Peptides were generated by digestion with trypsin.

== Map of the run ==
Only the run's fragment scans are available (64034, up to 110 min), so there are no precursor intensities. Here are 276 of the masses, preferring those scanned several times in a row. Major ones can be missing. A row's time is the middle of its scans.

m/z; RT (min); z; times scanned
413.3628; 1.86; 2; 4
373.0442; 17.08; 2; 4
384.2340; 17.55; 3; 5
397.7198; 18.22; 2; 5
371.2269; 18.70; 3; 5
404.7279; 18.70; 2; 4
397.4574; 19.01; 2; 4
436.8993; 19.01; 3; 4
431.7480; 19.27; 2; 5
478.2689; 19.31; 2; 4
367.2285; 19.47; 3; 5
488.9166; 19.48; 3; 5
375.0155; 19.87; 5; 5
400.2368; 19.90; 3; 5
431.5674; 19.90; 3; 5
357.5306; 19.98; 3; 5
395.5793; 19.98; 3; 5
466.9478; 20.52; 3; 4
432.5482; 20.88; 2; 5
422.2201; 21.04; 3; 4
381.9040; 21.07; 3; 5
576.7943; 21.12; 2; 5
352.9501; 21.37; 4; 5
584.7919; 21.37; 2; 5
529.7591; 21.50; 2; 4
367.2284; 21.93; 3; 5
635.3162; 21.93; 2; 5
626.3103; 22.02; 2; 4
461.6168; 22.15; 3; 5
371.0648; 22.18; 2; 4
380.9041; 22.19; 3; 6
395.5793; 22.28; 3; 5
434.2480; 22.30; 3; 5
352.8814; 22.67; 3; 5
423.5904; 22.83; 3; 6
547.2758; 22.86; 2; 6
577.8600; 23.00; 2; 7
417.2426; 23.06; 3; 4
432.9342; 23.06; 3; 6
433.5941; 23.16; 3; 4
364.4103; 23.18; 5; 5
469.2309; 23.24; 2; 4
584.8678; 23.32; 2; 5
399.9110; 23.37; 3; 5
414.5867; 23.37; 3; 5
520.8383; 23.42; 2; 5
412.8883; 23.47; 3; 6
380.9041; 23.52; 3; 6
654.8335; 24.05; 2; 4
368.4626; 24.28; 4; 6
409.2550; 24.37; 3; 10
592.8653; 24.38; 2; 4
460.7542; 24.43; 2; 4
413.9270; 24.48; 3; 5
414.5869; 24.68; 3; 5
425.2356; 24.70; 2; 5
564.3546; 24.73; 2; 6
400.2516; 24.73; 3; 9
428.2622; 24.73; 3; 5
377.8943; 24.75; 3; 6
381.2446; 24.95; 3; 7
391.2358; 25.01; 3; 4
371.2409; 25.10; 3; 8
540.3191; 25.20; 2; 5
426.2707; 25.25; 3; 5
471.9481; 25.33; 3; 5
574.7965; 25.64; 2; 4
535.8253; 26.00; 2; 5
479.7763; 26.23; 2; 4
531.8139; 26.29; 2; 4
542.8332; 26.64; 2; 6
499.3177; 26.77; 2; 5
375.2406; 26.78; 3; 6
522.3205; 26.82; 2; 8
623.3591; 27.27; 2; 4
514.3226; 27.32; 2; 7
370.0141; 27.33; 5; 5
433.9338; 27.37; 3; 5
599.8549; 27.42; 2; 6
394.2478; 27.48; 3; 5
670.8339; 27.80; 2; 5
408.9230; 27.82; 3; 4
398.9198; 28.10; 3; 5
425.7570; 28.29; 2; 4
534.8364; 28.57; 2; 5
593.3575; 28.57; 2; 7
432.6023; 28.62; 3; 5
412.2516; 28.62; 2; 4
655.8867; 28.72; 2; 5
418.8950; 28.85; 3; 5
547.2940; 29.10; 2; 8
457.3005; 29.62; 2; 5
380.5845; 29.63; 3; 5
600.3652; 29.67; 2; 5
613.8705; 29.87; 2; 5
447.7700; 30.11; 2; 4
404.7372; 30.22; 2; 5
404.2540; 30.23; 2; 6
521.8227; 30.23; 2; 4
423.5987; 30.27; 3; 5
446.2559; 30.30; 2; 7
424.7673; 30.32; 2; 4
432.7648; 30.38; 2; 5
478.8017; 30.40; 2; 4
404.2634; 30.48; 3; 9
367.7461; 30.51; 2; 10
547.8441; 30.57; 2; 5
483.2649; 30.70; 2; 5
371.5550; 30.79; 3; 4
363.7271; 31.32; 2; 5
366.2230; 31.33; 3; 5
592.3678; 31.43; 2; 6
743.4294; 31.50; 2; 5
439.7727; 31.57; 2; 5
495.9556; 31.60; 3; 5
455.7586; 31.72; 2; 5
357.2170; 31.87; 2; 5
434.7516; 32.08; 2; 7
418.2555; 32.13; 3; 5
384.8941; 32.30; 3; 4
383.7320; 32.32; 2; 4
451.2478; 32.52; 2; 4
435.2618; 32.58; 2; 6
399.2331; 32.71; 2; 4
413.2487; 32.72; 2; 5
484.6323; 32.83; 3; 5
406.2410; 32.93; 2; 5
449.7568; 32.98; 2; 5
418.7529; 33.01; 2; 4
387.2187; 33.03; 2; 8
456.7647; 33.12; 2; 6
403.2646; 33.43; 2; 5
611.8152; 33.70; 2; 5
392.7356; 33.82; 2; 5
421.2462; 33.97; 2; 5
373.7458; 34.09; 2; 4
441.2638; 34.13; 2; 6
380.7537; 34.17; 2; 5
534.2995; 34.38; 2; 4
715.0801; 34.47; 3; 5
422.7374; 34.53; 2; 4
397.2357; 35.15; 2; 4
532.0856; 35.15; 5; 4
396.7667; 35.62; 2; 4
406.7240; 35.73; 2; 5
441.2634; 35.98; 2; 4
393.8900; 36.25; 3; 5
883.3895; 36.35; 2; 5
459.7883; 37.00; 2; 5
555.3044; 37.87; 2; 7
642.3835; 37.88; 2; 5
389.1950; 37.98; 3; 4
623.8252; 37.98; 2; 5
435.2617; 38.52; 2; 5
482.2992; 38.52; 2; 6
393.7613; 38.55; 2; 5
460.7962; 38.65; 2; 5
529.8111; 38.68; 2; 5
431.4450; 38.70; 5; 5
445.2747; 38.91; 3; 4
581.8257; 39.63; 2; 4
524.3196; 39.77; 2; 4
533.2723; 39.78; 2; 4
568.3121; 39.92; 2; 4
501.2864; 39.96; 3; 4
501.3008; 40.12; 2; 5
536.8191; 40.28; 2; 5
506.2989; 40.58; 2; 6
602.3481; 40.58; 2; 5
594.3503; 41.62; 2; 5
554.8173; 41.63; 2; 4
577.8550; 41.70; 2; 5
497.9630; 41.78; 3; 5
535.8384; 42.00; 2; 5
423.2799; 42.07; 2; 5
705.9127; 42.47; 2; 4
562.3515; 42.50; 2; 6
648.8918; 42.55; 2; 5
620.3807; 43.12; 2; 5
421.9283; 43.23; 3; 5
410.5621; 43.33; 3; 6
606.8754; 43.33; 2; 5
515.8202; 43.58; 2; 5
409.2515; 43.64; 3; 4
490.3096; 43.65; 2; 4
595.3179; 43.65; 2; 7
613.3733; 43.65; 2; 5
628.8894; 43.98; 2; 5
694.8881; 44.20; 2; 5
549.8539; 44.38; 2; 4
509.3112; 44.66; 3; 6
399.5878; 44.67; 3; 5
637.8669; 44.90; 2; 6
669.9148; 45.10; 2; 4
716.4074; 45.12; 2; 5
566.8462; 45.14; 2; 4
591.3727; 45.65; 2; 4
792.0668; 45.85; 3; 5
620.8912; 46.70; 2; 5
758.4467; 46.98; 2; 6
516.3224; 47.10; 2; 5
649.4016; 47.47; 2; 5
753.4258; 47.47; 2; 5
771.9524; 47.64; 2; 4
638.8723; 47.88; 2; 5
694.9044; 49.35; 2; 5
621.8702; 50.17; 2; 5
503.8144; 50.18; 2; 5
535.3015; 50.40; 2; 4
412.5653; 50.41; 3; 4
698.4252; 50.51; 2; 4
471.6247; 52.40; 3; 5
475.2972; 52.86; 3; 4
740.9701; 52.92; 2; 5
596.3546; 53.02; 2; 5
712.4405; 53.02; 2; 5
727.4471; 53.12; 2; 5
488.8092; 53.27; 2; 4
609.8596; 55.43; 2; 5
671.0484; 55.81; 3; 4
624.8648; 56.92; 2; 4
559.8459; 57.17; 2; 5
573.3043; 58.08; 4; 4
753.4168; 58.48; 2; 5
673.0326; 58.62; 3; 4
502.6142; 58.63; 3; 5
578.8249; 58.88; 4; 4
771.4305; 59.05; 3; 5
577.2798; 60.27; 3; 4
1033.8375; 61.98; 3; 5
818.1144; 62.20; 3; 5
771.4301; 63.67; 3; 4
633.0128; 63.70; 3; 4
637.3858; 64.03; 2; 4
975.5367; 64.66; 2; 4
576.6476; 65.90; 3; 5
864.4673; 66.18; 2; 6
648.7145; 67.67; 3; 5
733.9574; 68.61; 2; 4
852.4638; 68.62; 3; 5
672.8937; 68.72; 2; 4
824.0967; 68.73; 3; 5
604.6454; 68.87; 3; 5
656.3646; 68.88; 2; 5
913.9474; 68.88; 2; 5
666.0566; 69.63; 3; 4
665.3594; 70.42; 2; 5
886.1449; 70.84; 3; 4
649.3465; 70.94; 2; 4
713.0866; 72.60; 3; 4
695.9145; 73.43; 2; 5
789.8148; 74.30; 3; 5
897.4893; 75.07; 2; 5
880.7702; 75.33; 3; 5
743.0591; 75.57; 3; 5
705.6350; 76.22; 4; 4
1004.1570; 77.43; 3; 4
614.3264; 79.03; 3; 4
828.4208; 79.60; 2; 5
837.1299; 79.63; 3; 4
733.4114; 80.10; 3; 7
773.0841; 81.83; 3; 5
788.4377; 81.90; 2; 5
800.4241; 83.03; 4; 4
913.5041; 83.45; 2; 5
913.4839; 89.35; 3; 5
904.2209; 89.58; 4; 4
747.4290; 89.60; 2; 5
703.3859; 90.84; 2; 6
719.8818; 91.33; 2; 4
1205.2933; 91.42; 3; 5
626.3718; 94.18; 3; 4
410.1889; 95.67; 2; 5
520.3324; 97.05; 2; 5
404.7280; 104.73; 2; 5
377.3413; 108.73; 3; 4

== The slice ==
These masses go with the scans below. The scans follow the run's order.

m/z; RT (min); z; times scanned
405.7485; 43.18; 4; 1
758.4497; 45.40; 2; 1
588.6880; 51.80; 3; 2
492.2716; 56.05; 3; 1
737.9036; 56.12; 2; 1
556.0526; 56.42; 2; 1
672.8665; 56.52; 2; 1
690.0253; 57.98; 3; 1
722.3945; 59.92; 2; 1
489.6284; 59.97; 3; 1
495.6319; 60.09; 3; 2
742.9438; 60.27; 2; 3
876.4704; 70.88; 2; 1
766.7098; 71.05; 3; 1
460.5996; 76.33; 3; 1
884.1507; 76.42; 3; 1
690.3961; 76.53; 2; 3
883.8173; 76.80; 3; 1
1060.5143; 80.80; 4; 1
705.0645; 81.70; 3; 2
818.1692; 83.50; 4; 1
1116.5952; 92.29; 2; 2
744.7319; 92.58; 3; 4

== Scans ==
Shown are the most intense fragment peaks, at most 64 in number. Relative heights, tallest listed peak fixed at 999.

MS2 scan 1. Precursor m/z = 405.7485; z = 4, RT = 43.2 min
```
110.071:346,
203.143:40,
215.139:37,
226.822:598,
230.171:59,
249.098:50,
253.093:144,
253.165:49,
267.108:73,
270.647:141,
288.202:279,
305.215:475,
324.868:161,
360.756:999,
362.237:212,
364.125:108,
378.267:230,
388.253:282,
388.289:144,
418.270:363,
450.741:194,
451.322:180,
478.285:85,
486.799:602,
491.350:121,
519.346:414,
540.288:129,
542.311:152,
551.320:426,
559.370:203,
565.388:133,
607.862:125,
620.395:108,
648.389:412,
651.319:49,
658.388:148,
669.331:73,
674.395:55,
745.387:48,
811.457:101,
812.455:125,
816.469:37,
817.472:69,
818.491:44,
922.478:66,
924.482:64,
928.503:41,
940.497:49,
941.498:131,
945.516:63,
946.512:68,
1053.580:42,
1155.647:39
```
Interpreted peaks: imm H (110.071); y2+++ (203.143); internal EH-H2O (249.098); internal HD (253.093); internal EH (267.108); tag ion (305.215); y5+++ (324.868); y3++ (360.756); a1+ (378.267); y4++ (418.270); b5++ (450.741); y1+ (451.322); y5-NH3++ (478.285); y5++ (486.799); a2+ (491.350); b2+ (519.346); y6-H2O++ (542.311); y6++ (551.320); y7++ (607.862); a3+ (620.395); b3+ (648.389)
Rank 1: [+304.2071]-TIEHDLRK[+304.2071] (firm, 99%)

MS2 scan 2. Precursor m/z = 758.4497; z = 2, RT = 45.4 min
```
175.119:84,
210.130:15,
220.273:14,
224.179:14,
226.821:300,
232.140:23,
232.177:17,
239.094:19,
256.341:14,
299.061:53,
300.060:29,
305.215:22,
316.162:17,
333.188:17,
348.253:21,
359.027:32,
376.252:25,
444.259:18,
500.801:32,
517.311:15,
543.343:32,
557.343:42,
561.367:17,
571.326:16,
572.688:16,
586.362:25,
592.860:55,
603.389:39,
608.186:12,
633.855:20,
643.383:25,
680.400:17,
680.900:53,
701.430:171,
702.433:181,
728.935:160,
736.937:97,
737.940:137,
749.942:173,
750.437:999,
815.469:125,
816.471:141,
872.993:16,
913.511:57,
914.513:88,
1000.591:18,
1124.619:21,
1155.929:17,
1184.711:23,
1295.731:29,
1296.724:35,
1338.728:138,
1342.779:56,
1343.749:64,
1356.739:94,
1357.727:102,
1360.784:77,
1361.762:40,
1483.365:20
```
Interpreted peaks: y1+ (175.119); y2+ (232.140); tag ion (305.215); y3-NH3+ (316.162); y3+ (333.188); a1+ (348.253); b1+ (376.252); y5+ (517.311); b3-NH3+ (586.362); b3+ (603.389); y7+ (701.430); precursor-NH3++ (749.942); b5+ (815.469); y9+ (913.511)
Rank 1: [+304.2071]-AARPDAIIATGR (firm, 99%)

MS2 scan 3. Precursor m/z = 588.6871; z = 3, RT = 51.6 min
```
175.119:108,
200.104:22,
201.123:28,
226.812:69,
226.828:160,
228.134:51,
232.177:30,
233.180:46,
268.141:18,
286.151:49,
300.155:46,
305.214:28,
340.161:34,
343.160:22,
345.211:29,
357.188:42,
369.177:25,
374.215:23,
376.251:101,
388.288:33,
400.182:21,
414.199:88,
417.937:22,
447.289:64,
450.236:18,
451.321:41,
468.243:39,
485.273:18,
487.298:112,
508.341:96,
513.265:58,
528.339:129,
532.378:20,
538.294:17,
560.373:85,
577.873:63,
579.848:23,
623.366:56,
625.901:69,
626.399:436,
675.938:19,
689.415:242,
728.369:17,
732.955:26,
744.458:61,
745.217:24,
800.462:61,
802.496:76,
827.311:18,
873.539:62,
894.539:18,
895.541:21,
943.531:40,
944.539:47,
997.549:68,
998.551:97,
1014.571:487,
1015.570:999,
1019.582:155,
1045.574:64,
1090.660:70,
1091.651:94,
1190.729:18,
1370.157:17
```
Interpreted peaks: b3+ (300.155); tag ion (305.214); internal DLN (343.160); b4+ (414.199); y1+ (451.321); a5+ (485.273); y2+ (508.341); b5+ (513.265); y4++ (528.339); y5++ (577.873); y3+ (623.366); y6++ (626.399); y7++ (675.938); y8++ (732.955); internal PVK[+304.2071]D (744.458)
Rank 1: ADLNVPVK[+304.2071]DGK[+304.2071] (firm, 99%)

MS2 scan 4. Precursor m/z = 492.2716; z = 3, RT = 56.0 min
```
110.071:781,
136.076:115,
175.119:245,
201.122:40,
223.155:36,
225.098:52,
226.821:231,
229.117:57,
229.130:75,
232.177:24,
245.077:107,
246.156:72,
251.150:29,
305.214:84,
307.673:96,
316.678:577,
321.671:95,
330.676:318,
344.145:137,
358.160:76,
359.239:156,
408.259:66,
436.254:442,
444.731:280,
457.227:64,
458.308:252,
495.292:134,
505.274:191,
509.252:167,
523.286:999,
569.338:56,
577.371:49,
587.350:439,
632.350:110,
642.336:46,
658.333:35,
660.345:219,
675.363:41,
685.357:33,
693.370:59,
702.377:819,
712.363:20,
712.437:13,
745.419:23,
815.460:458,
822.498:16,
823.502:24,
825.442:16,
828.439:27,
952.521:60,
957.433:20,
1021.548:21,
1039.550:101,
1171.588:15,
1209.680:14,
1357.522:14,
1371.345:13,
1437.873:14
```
Interpreted peaks: imm H (110.071); y1+ (175.119); internal LD-CO (201.122); internal HL-CO (223.155); internal SH (225.098); internal LD (229.117); y2-NH3+ (229.130); internal DE (245.077); y2+ (246.156); internal HL (251.150); tag ion (305.214); b3-H2O++ (321.671); b3++ (330.676); internal DEV (344.145); internal LDE (358.160); y3+ (359.239); a1+ (408.259); b1+ (436.254); b5++ (444.731); internal LDEV (457.227); y4+ (458.308); a2+ (495.292); b2-H2O+ (505.274); b6++ (509.252); b2+ (523.286); y5-H2O+ (569.338); y5+ (587.350); a3+ (632.350); b3-H2O+ (642.336); b3+ (660.345); y6-NH3+ (685.357); y6+ (702.377); y7+ (815.460); y8+ (952.521); y9-H2O+ (1021.548); y9+ (1039.550)
Rank 1: [+304.2071]-MSHLDEVIAR (firm, 99%)

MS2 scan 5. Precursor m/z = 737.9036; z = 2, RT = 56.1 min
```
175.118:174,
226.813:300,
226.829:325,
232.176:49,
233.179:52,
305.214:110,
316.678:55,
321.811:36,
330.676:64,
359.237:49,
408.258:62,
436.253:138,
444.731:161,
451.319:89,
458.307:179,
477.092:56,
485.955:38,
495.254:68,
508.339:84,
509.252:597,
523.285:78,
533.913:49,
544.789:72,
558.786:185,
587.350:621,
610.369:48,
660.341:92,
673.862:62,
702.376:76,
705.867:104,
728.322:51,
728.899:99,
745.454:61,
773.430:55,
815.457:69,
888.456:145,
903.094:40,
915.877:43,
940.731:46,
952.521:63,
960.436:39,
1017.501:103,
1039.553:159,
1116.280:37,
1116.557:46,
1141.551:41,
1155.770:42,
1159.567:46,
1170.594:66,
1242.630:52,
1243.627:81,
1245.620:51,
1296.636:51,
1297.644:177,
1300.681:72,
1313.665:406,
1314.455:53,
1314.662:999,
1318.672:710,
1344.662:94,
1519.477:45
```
Same neutral mass as scan 4, in a different charge state and at about the same time. Shared peaks include that scan's y1+, y3+, y4+, y5+, y6+, y7+, y8+ and y9+.
Interpreted peaks: y1+ (175.118); tag ion (305.214); y3+ (359.237); a1+ (408.258); b1+ (436.253); b5++ (444.731); y4+ (458.307); b6++ (509.252); b2+ (523.285); b7++ (558.786); y5+ (587.350); b3+ (660.341); y6+ (702.376); precursor-H2O++ (728.899); b4+ (773.430); y7+ (815.457); b5+ (888.456); y8+ (952.521); b6+ (1017.501); y9+ (1039.553); b7+ (1116.557); b9+ (1300.681)
Rank 1: [+304.2071]-MSHLDEVIAR (firm, 99%)

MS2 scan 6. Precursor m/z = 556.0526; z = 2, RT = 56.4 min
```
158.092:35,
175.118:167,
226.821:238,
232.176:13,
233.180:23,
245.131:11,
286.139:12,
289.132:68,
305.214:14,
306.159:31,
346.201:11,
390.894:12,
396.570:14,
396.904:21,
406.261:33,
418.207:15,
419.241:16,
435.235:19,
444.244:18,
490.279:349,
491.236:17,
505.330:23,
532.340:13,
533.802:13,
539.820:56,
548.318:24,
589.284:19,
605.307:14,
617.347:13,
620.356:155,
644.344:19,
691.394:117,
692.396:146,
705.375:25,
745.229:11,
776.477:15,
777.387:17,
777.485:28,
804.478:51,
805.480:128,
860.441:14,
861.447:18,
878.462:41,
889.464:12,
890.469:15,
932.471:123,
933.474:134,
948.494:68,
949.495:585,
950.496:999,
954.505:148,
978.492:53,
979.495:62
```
Interpreted peaks: no ion series assigned
Rank 1: none found
Seems to contain ions of: [+304.2071]-TVDALMR (2+), giving y1+ (175.118); y2+ (306.159); y3+ (419.241); y4+ (490.279); b2+ (505.330); y5+ (605.307); b3+ (620.356); b4+ (691.394); b5+ (804.478)

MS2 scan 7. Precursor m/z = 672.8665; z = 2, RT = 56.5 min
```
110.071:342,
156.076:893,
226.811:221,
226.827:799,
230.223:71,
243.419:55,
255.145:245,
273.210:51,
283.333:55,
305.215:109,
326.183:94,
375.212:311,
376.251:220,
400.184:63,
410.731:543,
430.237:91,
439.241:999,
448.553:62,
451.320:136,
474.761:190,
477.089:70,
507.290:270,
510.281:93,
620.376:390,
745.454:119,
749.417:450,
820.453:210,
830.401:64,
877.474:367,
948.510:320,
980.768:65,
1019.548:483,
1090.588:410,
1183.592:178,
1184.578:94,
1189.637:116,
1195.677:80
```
Interpreted peaks: imm H (110.071); y1+ (156.076); y2+ (255.145); tag ion (305.215); y3+ (326.183); b1+ (376.251); b2+ (507.290); b3+ (620.376); b4+ (749.417); b5+ (820.453); b6+ (877.474); b7+ (948.510); b8+ (1019.548); b9+ (1090.588)
Rank 1: [+304.2071]-AMIEAGAAAVH (firm, 99%)

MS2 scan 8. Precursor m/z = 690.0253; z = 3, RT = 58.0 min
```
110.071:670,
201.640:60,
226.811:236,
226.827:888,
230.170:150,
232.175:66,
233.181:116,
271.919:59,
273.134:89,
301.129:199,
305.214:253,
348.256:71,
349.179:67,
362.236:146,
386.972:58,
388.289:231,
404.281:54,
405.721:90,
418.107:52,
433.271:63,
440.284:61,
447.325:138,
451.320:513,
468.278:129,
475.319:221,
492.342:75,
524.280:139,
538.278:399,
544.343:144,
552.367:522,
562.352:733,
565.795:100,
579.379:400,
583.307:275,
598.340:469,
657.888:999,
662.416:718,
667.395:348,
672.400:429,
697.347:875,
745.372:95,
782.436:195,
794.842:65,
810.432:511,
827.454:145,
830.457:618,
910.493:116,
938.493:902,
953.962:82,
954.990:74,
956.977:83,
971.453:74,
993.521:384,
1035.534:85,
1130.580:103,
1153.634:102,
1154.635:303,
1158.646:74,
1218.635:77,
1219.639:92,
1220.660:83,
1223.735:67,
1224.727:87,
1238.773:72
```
Interpreted peaks: imm H (110.071); internal HY-CO (273.134); internal HY (301.129); tag ion (305.214); a1+ (440.284); y1+ (451.320); b1+ (468.278); b6++ (538.278); y2+ (552.367); y6++ (565.795); b2+ (583.307); y3+ (667.395); b3+ (697.347); a4+ (782.436); b4+ (810.432); y4+ (830.457); a5+ (910.493); b5+ (938.493); y5+ (993.521); y6+ (1130.580)
Rank 1: [+304.2071]-YDNLQHYYDTK[+304.2071] (firm, 99%)

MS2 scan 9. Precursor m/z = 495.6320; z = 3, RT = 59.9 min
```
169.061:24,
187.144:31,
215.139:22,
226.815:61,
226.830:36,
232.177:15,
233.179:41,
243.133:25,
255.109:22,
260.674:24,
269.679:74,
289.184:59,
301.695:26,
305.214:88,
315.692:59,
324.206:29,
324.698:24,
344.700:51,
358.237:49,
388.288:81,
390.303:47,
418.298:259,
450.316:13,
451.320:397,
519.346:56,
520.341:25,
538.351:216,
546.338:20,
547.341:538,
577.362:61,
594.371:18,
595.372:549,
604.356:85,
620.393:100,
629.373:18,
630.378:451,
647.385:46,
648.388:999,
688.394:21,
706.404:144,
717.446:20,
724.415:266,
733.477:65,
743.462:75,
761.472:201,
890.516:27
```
Interpreted peaks: internal TI-CO (187.144); internal TI (215.139); internal IE (243.133); y2-H2O++ (260.674); y2++ (269.679); y3-H2O++ (289.184); tag ion (305.214); a1+ (390.303); b1+ (418.298); y1+ (451.320); a2+ (519.346); y2-H2O+ (520.341); y2+ (538.351); b2+ (547.341); y3-H2O+ (577.362); y3+ (595.372); a3+ (620.393); b3-H2O+ (630.378); b3+ (648.388); y4-H2O+ (706.404); y4+ (724.415); a4+ (733.477); b4-H2O+ (743.462); b4+ (761.472); b5+ (890.516)
Rank 1: [+304.2071]-LETIEGSK[+304.2071] (firm, 99%)

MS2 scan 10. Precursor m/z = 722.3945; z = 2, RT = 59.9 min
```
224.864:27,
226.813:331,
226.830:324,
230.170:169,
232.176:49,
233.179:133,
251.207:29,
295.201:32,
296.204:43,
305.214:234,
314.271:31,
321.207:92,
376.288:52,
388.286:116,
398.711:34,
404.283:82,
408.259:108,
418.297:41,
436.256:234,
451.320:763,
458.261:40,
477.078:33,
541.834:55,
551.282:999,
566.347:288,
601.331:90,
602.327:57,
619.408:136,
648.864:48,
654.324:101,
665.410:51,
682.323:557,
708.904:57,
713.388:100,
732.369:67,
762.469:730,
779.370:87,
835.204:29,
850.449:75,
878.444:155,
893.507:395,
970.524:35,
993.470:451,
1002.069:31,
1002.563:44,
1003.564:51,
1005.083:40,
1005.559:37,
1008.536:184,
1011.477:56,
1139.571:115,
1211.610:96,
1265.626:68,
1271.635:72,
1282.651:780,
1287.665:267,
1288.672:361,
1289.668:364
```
Interpreted peaks: tag ion (305.214); a1+ (408.259); b1+ (436.256); y1+ (451.320); b2+ (551.282); y2+ (566.347); a3+ (654.324); y3+ (665.410); b3+ (682.323); precursor-H2O++ (713.388); y4+ (762.469); b4+ (779.370); a5+ (850.449); b5+ (878.444); y5+ (893.507); b6+ (993.470); y6+ (1008.536)
Rank 1: [+304.2071]-MDMPVDK[+304.2071] (firm, 99%)

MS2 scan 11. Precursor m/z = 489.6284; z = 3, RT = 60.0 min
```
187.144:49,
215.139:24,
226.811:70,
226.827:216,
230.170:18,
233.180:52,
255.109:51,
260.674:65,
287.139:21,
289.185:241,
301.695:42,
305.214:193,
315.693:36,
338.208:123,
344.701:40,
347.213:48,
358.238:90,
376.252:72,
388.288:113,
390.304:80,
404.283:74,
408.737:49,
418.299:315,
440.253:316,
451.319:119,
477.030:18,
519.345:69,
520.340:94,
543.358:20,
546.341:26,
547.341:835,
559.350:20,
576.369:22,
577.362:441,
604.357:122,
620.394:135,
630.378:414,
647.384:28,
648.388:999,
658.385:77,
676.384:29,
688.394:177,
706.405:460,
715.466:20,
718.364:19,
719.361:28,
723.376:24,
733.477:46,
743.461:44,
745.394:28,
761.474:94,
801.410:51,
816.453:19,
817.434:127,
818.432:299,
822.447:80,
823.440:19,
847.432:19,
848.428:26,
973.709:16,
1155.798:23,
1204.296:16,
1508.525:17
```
Compared with scan 9, this peptide measures about 18.01 Da lighter. Shared peaks include scan 9's b1+, b2+, b3+, b4+ and y1+. Moved by the same mass, divided by the ion's charge: scan 9's y2+ to 520.340, y2++ to 260.674, y3+ to 577.362, y4+ to 706.405.
Interpreted peaks: internal TI-CO (187.144); internal TI (215.139); y2++ (260.674); y3++ (289.185); tag ion (305.214); y4-H2O++ (344.701); a1+ (390.304); b1+ (418.299); y1+ (451.319); a2+ (519.345); y2+ (520.340); b2+ (547.341); y3-H2O+ (559.350); y3+ (577.362); a3+ (620.394); b3-H2O+ (630.378); b3+ (648.388); y4-H2O+ (688.394); y4+ (706.405); a4+ (733.477); b4-H2O+ (743.461); b4+ (761.474)
Rank 1: [+304.2071]-LETIEGS[-18.0106]K[+304.2071] (good, 90%)

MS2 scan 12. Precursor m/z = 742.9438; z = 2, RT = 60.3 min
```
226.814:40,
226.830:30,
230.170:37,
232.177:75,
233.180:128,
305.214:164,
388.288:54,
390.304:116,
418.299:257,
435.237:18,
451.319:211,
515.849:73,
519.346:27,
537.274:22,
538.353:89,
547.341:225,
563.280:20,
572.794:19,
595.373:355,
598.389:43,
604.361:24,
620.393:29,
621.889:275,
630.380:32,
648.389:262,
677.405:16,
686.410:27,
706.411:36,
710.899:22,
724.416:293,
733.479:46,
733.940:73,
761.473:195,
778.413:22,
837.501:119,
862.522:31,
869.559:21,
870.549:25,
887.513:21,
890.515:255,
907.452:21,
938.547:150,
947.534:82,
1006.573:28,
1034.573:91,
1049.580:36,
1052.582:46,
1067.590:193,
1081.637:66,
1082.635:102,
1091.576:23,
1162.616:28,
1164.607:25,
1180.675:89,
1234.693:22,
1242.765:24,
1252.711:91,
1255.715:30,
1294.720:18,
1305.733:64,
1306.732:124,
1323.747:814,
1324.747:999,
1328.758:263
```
Same neutral mass as scan 9, in a different charge state and at about the same time. The peaks in common include scan 9's b2+, b3+, b4+, b5+, y1+, y2+, y3+ and y4+.
Interpreted peaks: tag ion (305.214); a1+ (390.304); b1+ (418.299); y1+ (451.319); a2+ (519.346); y2+ (538.353); b2+ (547.341); y3+ (595.373); a3+ (620.393); b3-H2O+ (630.380); b3+ (648.389); y4-H2O+ (706.411); y4+ (724.416); a4+ (733.479); precursor-H2O++ (733.940); b4+ (761.473); y5+ (837.501); a5+ (862.522); b5+ (890.515); y6+ (938.547); b6+ (947.534); a7+ (1006.573); b7+ (1034.573); y7-H2O+ (1049.580); y7+ (1067.590)
Rank 1: [+304.2071]-LETIEGSK[+304.2071] (firm, 99%)

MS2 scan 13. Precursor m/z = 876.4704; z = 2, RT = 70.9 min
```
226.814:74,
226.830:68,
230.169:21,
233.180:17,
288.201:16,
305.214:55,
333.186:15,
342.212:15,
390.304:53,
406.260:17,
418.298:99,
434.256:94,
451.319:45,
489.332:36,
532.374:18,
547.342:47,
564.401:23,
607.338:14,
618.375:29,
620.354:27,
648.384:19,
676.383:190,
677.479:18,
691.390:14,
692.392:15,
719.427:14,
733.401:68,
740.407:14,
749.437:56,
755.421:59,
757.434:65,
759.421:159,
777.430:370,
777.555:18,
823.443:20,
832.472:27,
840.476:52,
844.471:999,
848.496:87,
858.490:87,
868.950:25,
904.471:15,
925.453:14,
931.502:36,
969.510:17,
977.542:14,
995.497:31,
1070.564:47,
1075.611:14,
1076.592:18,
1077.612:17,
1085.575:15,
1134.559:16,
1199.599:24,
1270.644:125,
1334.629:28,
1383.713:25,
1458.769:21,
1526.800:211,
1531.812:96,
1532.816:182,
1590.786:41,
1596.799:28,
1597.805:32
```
Interpreted peaks: y2+ (288.201); tag ion (305.214); y3-NH3+ (342.212); a1+ (390.304); b1+ (418.298); b2+ (489.332); b3+ (618.375); b4+ (719.427); y7-NH3+ (740.407); y7+ (757.434); y8-CH4SO+ (840.476); precursor-CH4SO++ (844.471); y8+ (904.471); b6-CH4SO+ (931.502); y9-CH4SO+ (969.510); b6+ (995.497); y10-CH4SO+ (1070.564); b8-CH4SO+ (1085.575); y10+ (1134.559); y11-CH4SO+ (1199.599); y12-CH4SO+ (1270.644); y12+ (1334.629)
Rank 1: [+304.2071]-IAETEM[+15.9949]PGLMALR (good, 90%)

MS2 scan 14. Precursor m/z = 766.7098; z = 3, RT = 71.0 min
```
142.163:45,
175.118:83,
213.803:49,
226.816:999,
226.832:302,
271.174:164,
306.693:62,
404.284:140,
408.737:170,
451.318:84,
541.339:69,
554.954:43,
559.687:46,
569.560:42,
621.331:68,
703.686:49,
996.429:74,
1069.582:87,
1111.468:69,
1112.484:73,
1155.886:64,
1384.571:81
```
Interpreted peaks: y1+ (175.118); b2++ (271.174); b3++ (306.693); b1+ (404.284); b5++ (408.737); b2+ (541.339); y5+ (621.331); y8+ (996.429); y9+ (1111.468)
Rank 1: [+304.2071]-VHAFGVGSQDMEDIGFER (good, 90%)

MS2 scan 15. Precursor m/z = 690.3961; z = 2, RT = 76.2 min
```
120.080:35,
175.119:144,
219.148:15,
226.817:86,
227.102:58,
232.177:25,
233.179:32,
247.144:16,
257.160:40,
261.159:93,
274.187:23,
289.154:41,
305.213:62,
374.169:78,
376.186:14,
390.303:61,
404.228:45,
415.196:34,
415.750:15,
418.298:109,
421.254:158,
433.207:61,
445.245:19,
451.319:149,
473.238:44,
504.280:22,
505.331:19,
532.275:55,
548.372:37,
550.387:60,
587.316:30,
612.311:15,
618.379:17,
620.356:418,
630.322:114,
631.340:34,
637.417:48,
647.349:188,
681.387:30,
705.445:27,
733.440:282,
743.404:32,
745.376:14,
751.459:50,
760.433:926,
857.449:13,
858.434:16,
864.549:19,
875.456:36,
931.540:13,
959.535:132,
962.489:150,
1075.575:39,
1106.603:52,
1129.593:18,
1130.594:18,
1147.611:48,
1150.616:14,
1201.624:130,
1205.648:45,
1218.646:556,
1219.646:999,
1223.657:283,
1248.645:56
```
Interpreted peaks: imm F (120.080); y1+ (175.119); internal FV-CO (219.148); internal PE (227.102); internal FV (247.144); y2-NH3+ (257.160); y2+ (274.187); tag ion (305.213); internal PEF (374.169); internal EFV (376.186); a1+ (390.303); y3-NH3+ (404.228); b1+ (418.298); y3+ (421.254); y8-NH3++ (473.238); b2+ (505.331); b3+ (620.356); y5-NH3+ (630.322); y5+ (647.349); precursor-H2O++ (681.387); a4+ (705.445); b4+ (733.440); y6-NH3+ (743.404); y6+ (760.433); y7-H2O+ (857.449); y7-NH3+ (858.434); y7+ (875.456); a6+ (931.540); b6+ (959.535); y8+ (962.489); b7+ (1106.603)
Rank 1: [+304.2071]-ISDIPEFVR (firm, 99%)

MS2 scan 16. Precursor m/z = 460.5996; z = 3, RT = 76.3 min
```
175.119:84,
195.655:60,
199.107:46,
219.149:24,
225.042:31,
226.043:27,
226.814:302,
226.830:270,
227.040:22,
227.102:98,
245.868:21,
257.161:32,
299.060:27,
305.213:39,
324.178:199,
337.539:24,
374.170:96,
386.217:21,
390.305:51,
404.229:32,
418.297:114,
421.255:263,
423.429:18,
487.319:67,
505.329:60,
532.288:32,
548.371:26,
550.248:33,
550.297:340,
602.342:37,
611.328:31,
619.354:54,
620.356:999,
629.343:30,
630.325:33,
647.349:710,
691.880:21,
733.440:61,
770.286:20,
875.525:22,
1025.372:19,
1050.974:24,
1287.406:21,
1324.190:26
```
Same neutral mass as scan 15, in a different charge state and at about the same time. The peaks in common include that scan's b1+, b2+, b3+, b4+, y1+, y3+ and y5+.
Interpreted peaks: y1+ (175.119); internal PE-CO (199.107); internal PE (227.102); y2-NH3+ (257.161); tag ion (305.213); y5++ (324.178); internal PEF (374.170); a1+ (390.305); y3-NH3+ (404.229); b1+ (418.297); y3+ (421.255); b2-H2O+ (487.319); b2+ (505.329); y4-H2O+ (532.288); y4+ (550.297); b3-H2O+ (602.342); b3+ (620.356); y5-H2O+ (629.343); y5-NH3+ (630.325); y5+ (647.349); b4+ (733.440)
Rank 1: [+304.2071]-ISDIPEFVR (firm, 99%)

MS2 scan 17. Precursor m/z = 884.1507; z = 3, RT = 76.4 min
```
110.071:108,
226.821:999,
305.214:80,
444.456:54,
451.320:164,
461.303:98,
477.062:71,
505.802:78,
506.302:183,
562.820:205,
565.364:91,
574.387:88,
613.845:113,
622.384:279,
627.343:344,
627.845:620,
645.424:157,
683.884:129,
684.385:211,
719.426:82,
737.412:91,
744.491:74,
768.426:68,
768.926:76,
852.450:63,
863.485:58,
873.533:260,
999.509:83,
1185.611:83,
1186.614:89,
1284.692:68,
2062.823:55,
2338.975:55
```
Interpreted peaks: imm H (110.071); tag ion (305.214); y1+ (451.320); b2+ (461.303); b7++ (505.802); b8++ (562.820); y2+ (565.364); b3+ (574.387); y3+ (622.384); b9++ (627.343); b4+ (645.424); b10++ (683.884); b10++ iso1 (684.385); y4+ (737.412); b5+ (744.491); b12-NH3++ (768.426); b12-NH3++ iso1 (768.926); b6+ (873.533); y6+ (999.509); y8+ (1185.611); y8+ iso1 (1186.614); y9+ (1284.692)
Rank 1: [+304.2071]-GVLAVEHNELVSVDFN[+0.9840]GNK[+304.2071] (firm, 99%)

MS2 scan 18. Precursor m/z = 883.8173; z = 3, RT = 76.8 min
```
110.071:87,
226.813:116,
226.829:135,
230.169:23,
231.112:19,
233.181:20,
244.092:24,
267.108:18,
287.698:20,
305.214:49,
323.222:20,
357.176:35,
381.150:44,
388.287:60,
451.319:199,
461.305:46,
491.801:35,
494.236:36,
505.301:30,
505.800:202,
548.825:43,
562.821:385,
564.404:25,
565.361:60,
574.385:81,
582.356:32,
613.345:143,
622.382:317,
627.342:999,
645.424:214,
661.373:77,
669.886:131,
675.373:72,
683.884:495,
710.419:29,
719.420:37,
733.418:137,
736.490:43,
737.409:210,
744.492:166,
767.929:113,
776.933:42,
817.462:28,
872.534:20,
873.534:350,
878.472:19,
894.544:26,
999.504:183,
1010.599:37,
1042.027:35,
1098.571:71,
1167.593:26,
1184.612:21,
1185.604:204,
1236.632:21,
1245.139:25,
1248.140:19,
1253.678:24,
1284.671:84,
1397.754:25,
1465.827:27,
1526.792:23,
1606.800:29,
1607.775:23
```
Relative to scan 17, this peptide measures about 1.00 Da lighter. Shared peaks include scan 17's b6+, b7++, b8++, b9++, b10++, y1+, y2+ and y3+. Moved by the same mass: that scan's y8+ to 1184.612.
Interpreted peaks: imm H (110.071); internal NE (244.092); internal EH (267.108); tag ion (305.214); internal NEL (357.176); internal EHN (381.150); y1+ (451.319); b2+ (461.305); internal HNEL (494.236); b7++ (505.800); b8++ (562.821); y2+ (565.361); b3+ (574.385); y3+ (622.382); b9++ (627.342); b4+ (645.424); b10-NH3++ (675.373); b10++ (683.884); b11++ (733.418); b5+ (744.492); b12-H2O++ (767.929); b12++ (776.933); b13-H2O++ (817.462); b6+ (873.534); b7+ (1010.599); y8-NH3+ (1167.593); y8+ (1184.612); b9+ (1253.678); b11+ (1465.827)
Rank 1: [+304.2071]-GVLAVEHNELVSVDFNGNK[+304.2071] (firm, 99%)

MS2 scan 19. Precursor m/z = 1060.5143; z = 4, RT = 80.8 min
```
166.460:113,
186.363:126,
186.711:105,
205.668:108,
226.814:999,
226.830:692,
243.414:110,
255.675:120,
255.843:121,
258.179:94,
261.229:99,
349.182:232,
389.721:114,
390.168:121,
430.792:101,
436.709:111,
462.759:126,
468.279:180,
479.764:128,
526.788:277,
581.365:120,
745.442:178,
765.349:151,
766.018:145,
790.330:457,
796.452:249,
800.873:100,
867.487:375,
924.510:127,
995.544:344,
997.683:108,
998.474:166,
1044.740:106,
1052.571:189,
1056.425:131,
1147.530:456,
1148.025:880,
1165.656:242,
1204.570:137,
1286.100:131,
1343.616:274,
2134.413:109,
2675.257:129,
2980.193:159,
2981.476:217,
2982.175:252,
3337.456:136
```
Interpreted peaks: y3+ (349.182); internal LM[+15.9949]E (390.168); b1+ (468.279); b2+ (581.365); y17+++ (765.349); y7+ (790.330); b4+ (796.452); b5+ (867.487); b6+ (924.510); b7+ (995.544); b8+ (1052.571); y9+ (1056.425); y17++ (1147.530); y17++ iso1 (1148.025); b9+ (1165.656)
Rank 1: [+304.2071]-YLSQAGAGLM[+15.9949]ELDYLPSDK[+304.2071]VYEDEHPNDDSSR (good, 90%)

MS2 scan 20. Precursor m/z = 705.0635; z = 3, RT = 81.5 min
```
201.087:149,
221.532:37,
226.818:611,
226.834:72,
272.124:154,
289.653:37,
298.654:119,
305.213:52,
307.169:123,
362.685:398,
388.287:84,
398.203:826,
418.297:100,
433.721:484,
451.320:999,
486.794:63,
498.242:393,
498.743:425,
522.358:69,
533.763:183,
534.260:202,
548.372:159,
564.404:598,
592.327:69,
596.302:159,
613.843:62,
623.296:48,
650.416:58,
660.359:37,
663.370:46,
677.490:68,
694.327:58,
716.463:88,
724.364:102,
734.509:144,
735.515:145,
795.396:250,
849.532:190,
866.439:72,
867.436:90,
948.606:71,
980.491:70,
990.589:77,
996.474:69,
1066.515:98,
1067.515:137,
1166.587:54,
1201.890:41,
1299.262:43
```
Interpreted peaks: internal AAE (272.124); tag ion (305.213); y1+ (451.320); y2+ (564.404); b3+ (596.302); b4-CH4SO+ (660.359); y3+ (677.490); b4+ (724.364); y4+ (734.509); b5+ (795.396); y5+ (849.532); b6+ (866.439); y6+ (948.606); b8+ (1066.515)
Rank 1: [+304.2071]-SGM[+15.9949]QAAEAVVDGLIK[+304.2071] (firm, 99%)

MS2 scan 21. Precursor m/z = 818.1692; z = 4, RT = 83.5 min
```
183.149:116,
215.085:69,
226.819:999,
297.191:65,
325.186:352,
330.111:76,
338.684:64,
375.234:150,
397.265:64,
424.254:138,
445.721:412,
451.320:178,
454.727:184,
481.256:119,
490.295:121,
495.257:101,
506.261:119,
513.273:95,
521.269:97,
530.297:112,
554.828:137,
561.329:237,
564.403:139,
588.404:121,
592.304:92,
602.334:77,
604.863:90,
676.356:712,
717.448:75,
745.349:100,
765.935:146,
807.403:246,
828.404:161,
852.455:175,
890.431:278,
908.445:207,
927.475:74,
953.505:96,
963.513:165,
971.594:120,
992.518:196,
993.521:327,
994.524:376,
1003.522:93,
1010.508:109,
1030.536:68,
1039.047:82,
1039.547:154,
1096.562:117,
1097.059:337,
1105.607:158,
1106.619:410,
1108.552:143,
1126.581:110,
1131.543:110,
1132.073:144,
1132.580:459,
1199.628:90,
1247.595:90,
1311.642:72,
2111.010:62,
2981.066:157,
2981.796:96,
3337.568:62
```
Interpreted peaks: b3+ (490.295); y5+ (521.269); b4+ (561.329); y6+ (592.304); b5+ (676.356); b6+ (807.403); y8+ (852.455); b7-H2O+ (890.431); b7+ (908.445); y23+++ (927.475); y15-H2O++ (994.524); y15++ (1003.522); y16-NH3++ (1030.536); y16++ (1039.047); y16++ iso1 (1039.547); y17++ (1096.562); y18++ (1132.073); b11-NH3+ (1247.595)
Rank 1: [+304.2071]-GAGADMTVAN[+0.9840]ATNK[+304.2071]EVYDFLATASSR (tentative, 55%) / [+304.2071]-GAGADMTVANATN[+0.9840]K[+304.2071]EVYDFLATASSR (speculative, 20%) / none of these (speculative, 25%)

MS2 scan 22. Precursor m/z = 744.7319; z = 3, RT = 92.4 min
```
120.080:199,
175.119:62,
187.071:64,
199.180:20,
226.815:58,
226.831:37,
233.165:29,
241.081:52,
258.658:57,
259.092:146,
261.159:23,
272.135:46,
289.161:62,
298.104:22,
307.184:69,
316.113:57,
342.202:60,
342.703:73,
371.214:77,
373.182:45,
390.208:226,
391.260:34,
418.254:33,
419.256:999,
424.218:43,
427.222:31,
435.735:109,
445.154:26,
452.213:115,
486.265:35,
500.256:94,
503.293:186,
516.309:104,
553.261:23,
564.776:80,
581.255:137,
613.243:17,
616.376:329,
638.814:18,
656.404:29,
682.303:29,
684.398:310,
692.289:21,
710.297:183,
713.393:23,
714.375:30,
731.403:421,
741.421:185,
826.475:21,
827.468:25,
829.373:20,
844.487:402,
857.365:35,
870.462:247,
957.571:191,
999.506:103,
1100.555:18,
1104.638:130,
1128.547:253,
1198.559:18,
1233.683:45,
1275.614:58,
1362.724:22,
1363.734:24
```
Interpreted peaks: imm F (120.080); y1+ (175.119); internal GE (187.071); internal FL-CO (233.165); internal EE-H2O (241.081); internal EE (259.092); internal FL (261.159); y2-NH3+ (272.135); y2+ (289.161); internal GEE-H2O (298.104); internal GEE (316.113); internal LLD (342.202); y3-NH3+ (373.182); y3+ (390.208); a1+ (391.260); b1+ (419.256); internal GEEE (445.154); internal PPAGE (452.213); y4-NH3+ (486.265); y4+ (503.293); b2+ (516.309); internal PPAGEE (581.255); internal PAGEEE (613.243); y5+ (616.376); a4+ (656.404); b4+ (684.398); y6-H2O+ (713.393); y6-NH3+ (714.375); y6+ (731.403); b5+ (741.421); y7-H2O+ (826.475); y7-NH3+ (827.468); y7+ (844.487); b6+ (870.462); y8+ (957.571); b7+ (999.506); a8+ (1100.555); y9+ (1104.638); b8+ (1128.547); y10+ (1233.683); b9+ (1275.614); y11+ (1362.724); y11+ iso1 (1363.734)
Rank 1: [+304.2071]-NPPAGEEEFLLDLLTNR (firm, 99%)

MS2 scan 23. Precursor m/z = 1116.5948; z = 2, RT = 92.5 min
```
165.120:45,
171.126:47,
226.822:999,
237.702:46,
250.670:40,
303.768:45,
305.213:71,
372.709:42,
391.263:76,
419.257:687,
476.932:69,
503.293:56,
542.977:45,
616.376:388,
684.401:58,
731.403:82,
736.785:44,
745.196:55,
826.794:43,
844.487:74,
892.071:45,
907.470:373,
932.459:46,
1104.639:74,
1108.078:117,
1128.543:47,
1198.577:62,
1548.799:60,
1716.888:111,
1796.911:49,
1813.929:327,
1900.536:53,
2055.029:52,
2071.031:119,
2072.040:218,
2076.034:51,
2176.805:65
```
The same neutral mass as scan 22, in a different charge state and at about the same time. The peaks in common include scan 22's b1+, b4+, b8+, y4+, y5+, y6+, y7+ and y9+.
Interpreted peaks: tag ion (305.213); a1+ (391.263); b1+ (419.257); y4+ (503.293); y5+ (616.376); b4+ (684.401); y6+ (731.403); y7+ (844.487); y16++ (907.470); y9+ (1104.639); precursor-NH3++ (1108.078); b8+ (1128.543); y13+ (1548.799); y15+ (1716.888); y16-NH3+ (1796.911); y16+ (1813.929)
Rank 1: [+304.2071]-NPPAGEEEFLLDLLTNR (firm, 99%)

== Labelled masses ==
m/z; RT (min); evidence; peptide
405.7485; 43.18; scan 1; [+304.2071]-TIEHDLRK[+304.2071]
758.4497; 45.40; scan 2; [+304.2071]-AARPDAIIATGR
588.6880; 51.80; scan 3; ADLNVPVK[+304.2071]DGK[+304.2071]
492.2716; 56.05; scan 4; [+304.2071]-MSHLDEVIAR
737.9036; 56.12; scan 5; [+304.2071]-MSHLDEVIAR
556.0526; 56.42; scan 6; no label
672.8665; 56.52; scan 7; [+304.2071]-AMIEAGAAAVH
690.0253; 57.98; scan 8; [+304.2071]-YDNLQHYYDTK[+304.2071]
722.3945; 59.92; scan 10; [+304.2071]-MDMPVDK[+304.2071]
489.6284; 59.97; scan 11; [+304.2071]-LETIEGS[-18.0106]K[+304.2071]
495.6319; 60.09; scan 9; [+304.2071]-LETIEGSK[+304.2071]
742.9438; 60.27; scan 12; [+304.2071]-LETIEGSK[+304.2071]
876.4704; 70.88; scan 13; [+304.2071]-IAETEM[+15.9949]PGLMALR
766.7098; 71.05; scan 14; [+304.2071]-VHAFGVGSQDMEDIGFER
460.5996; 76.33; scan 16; [+304.2071]-ISDIPEFVR
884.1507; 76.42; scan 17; [+304.2071]-GVLAVEHNELVSVDFN[+0.9840]GNK[+304.2071]
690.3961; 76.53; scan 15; [+304.2071]-ISDIPEFVR
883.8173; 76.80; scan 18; [+304.2071]-GVLAVEHNELVSVDFNGNK[+304.2071]
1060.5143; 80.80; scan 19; [+304.2071]-YLSQAGAGLM[+15.9949]ELDYLPSDK[+304.2071]VYEDEHPNDDSSR
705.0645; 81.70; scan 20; [+304.2071]-SGM[+15.9949]QAAEAVVDGLIK[+304.2071]
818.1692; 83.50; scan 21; [+304.2071]-GAGADMTVAN[+0.9840]ATNK[+304.2071]EVYDFLATASSR (uncertain)
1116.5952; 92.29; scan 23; [+304.2071]-NPPAGEEEFLLDLLTNR
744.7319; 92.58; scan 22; [+304.2071]-NPPAGEEEFLLDLLTNR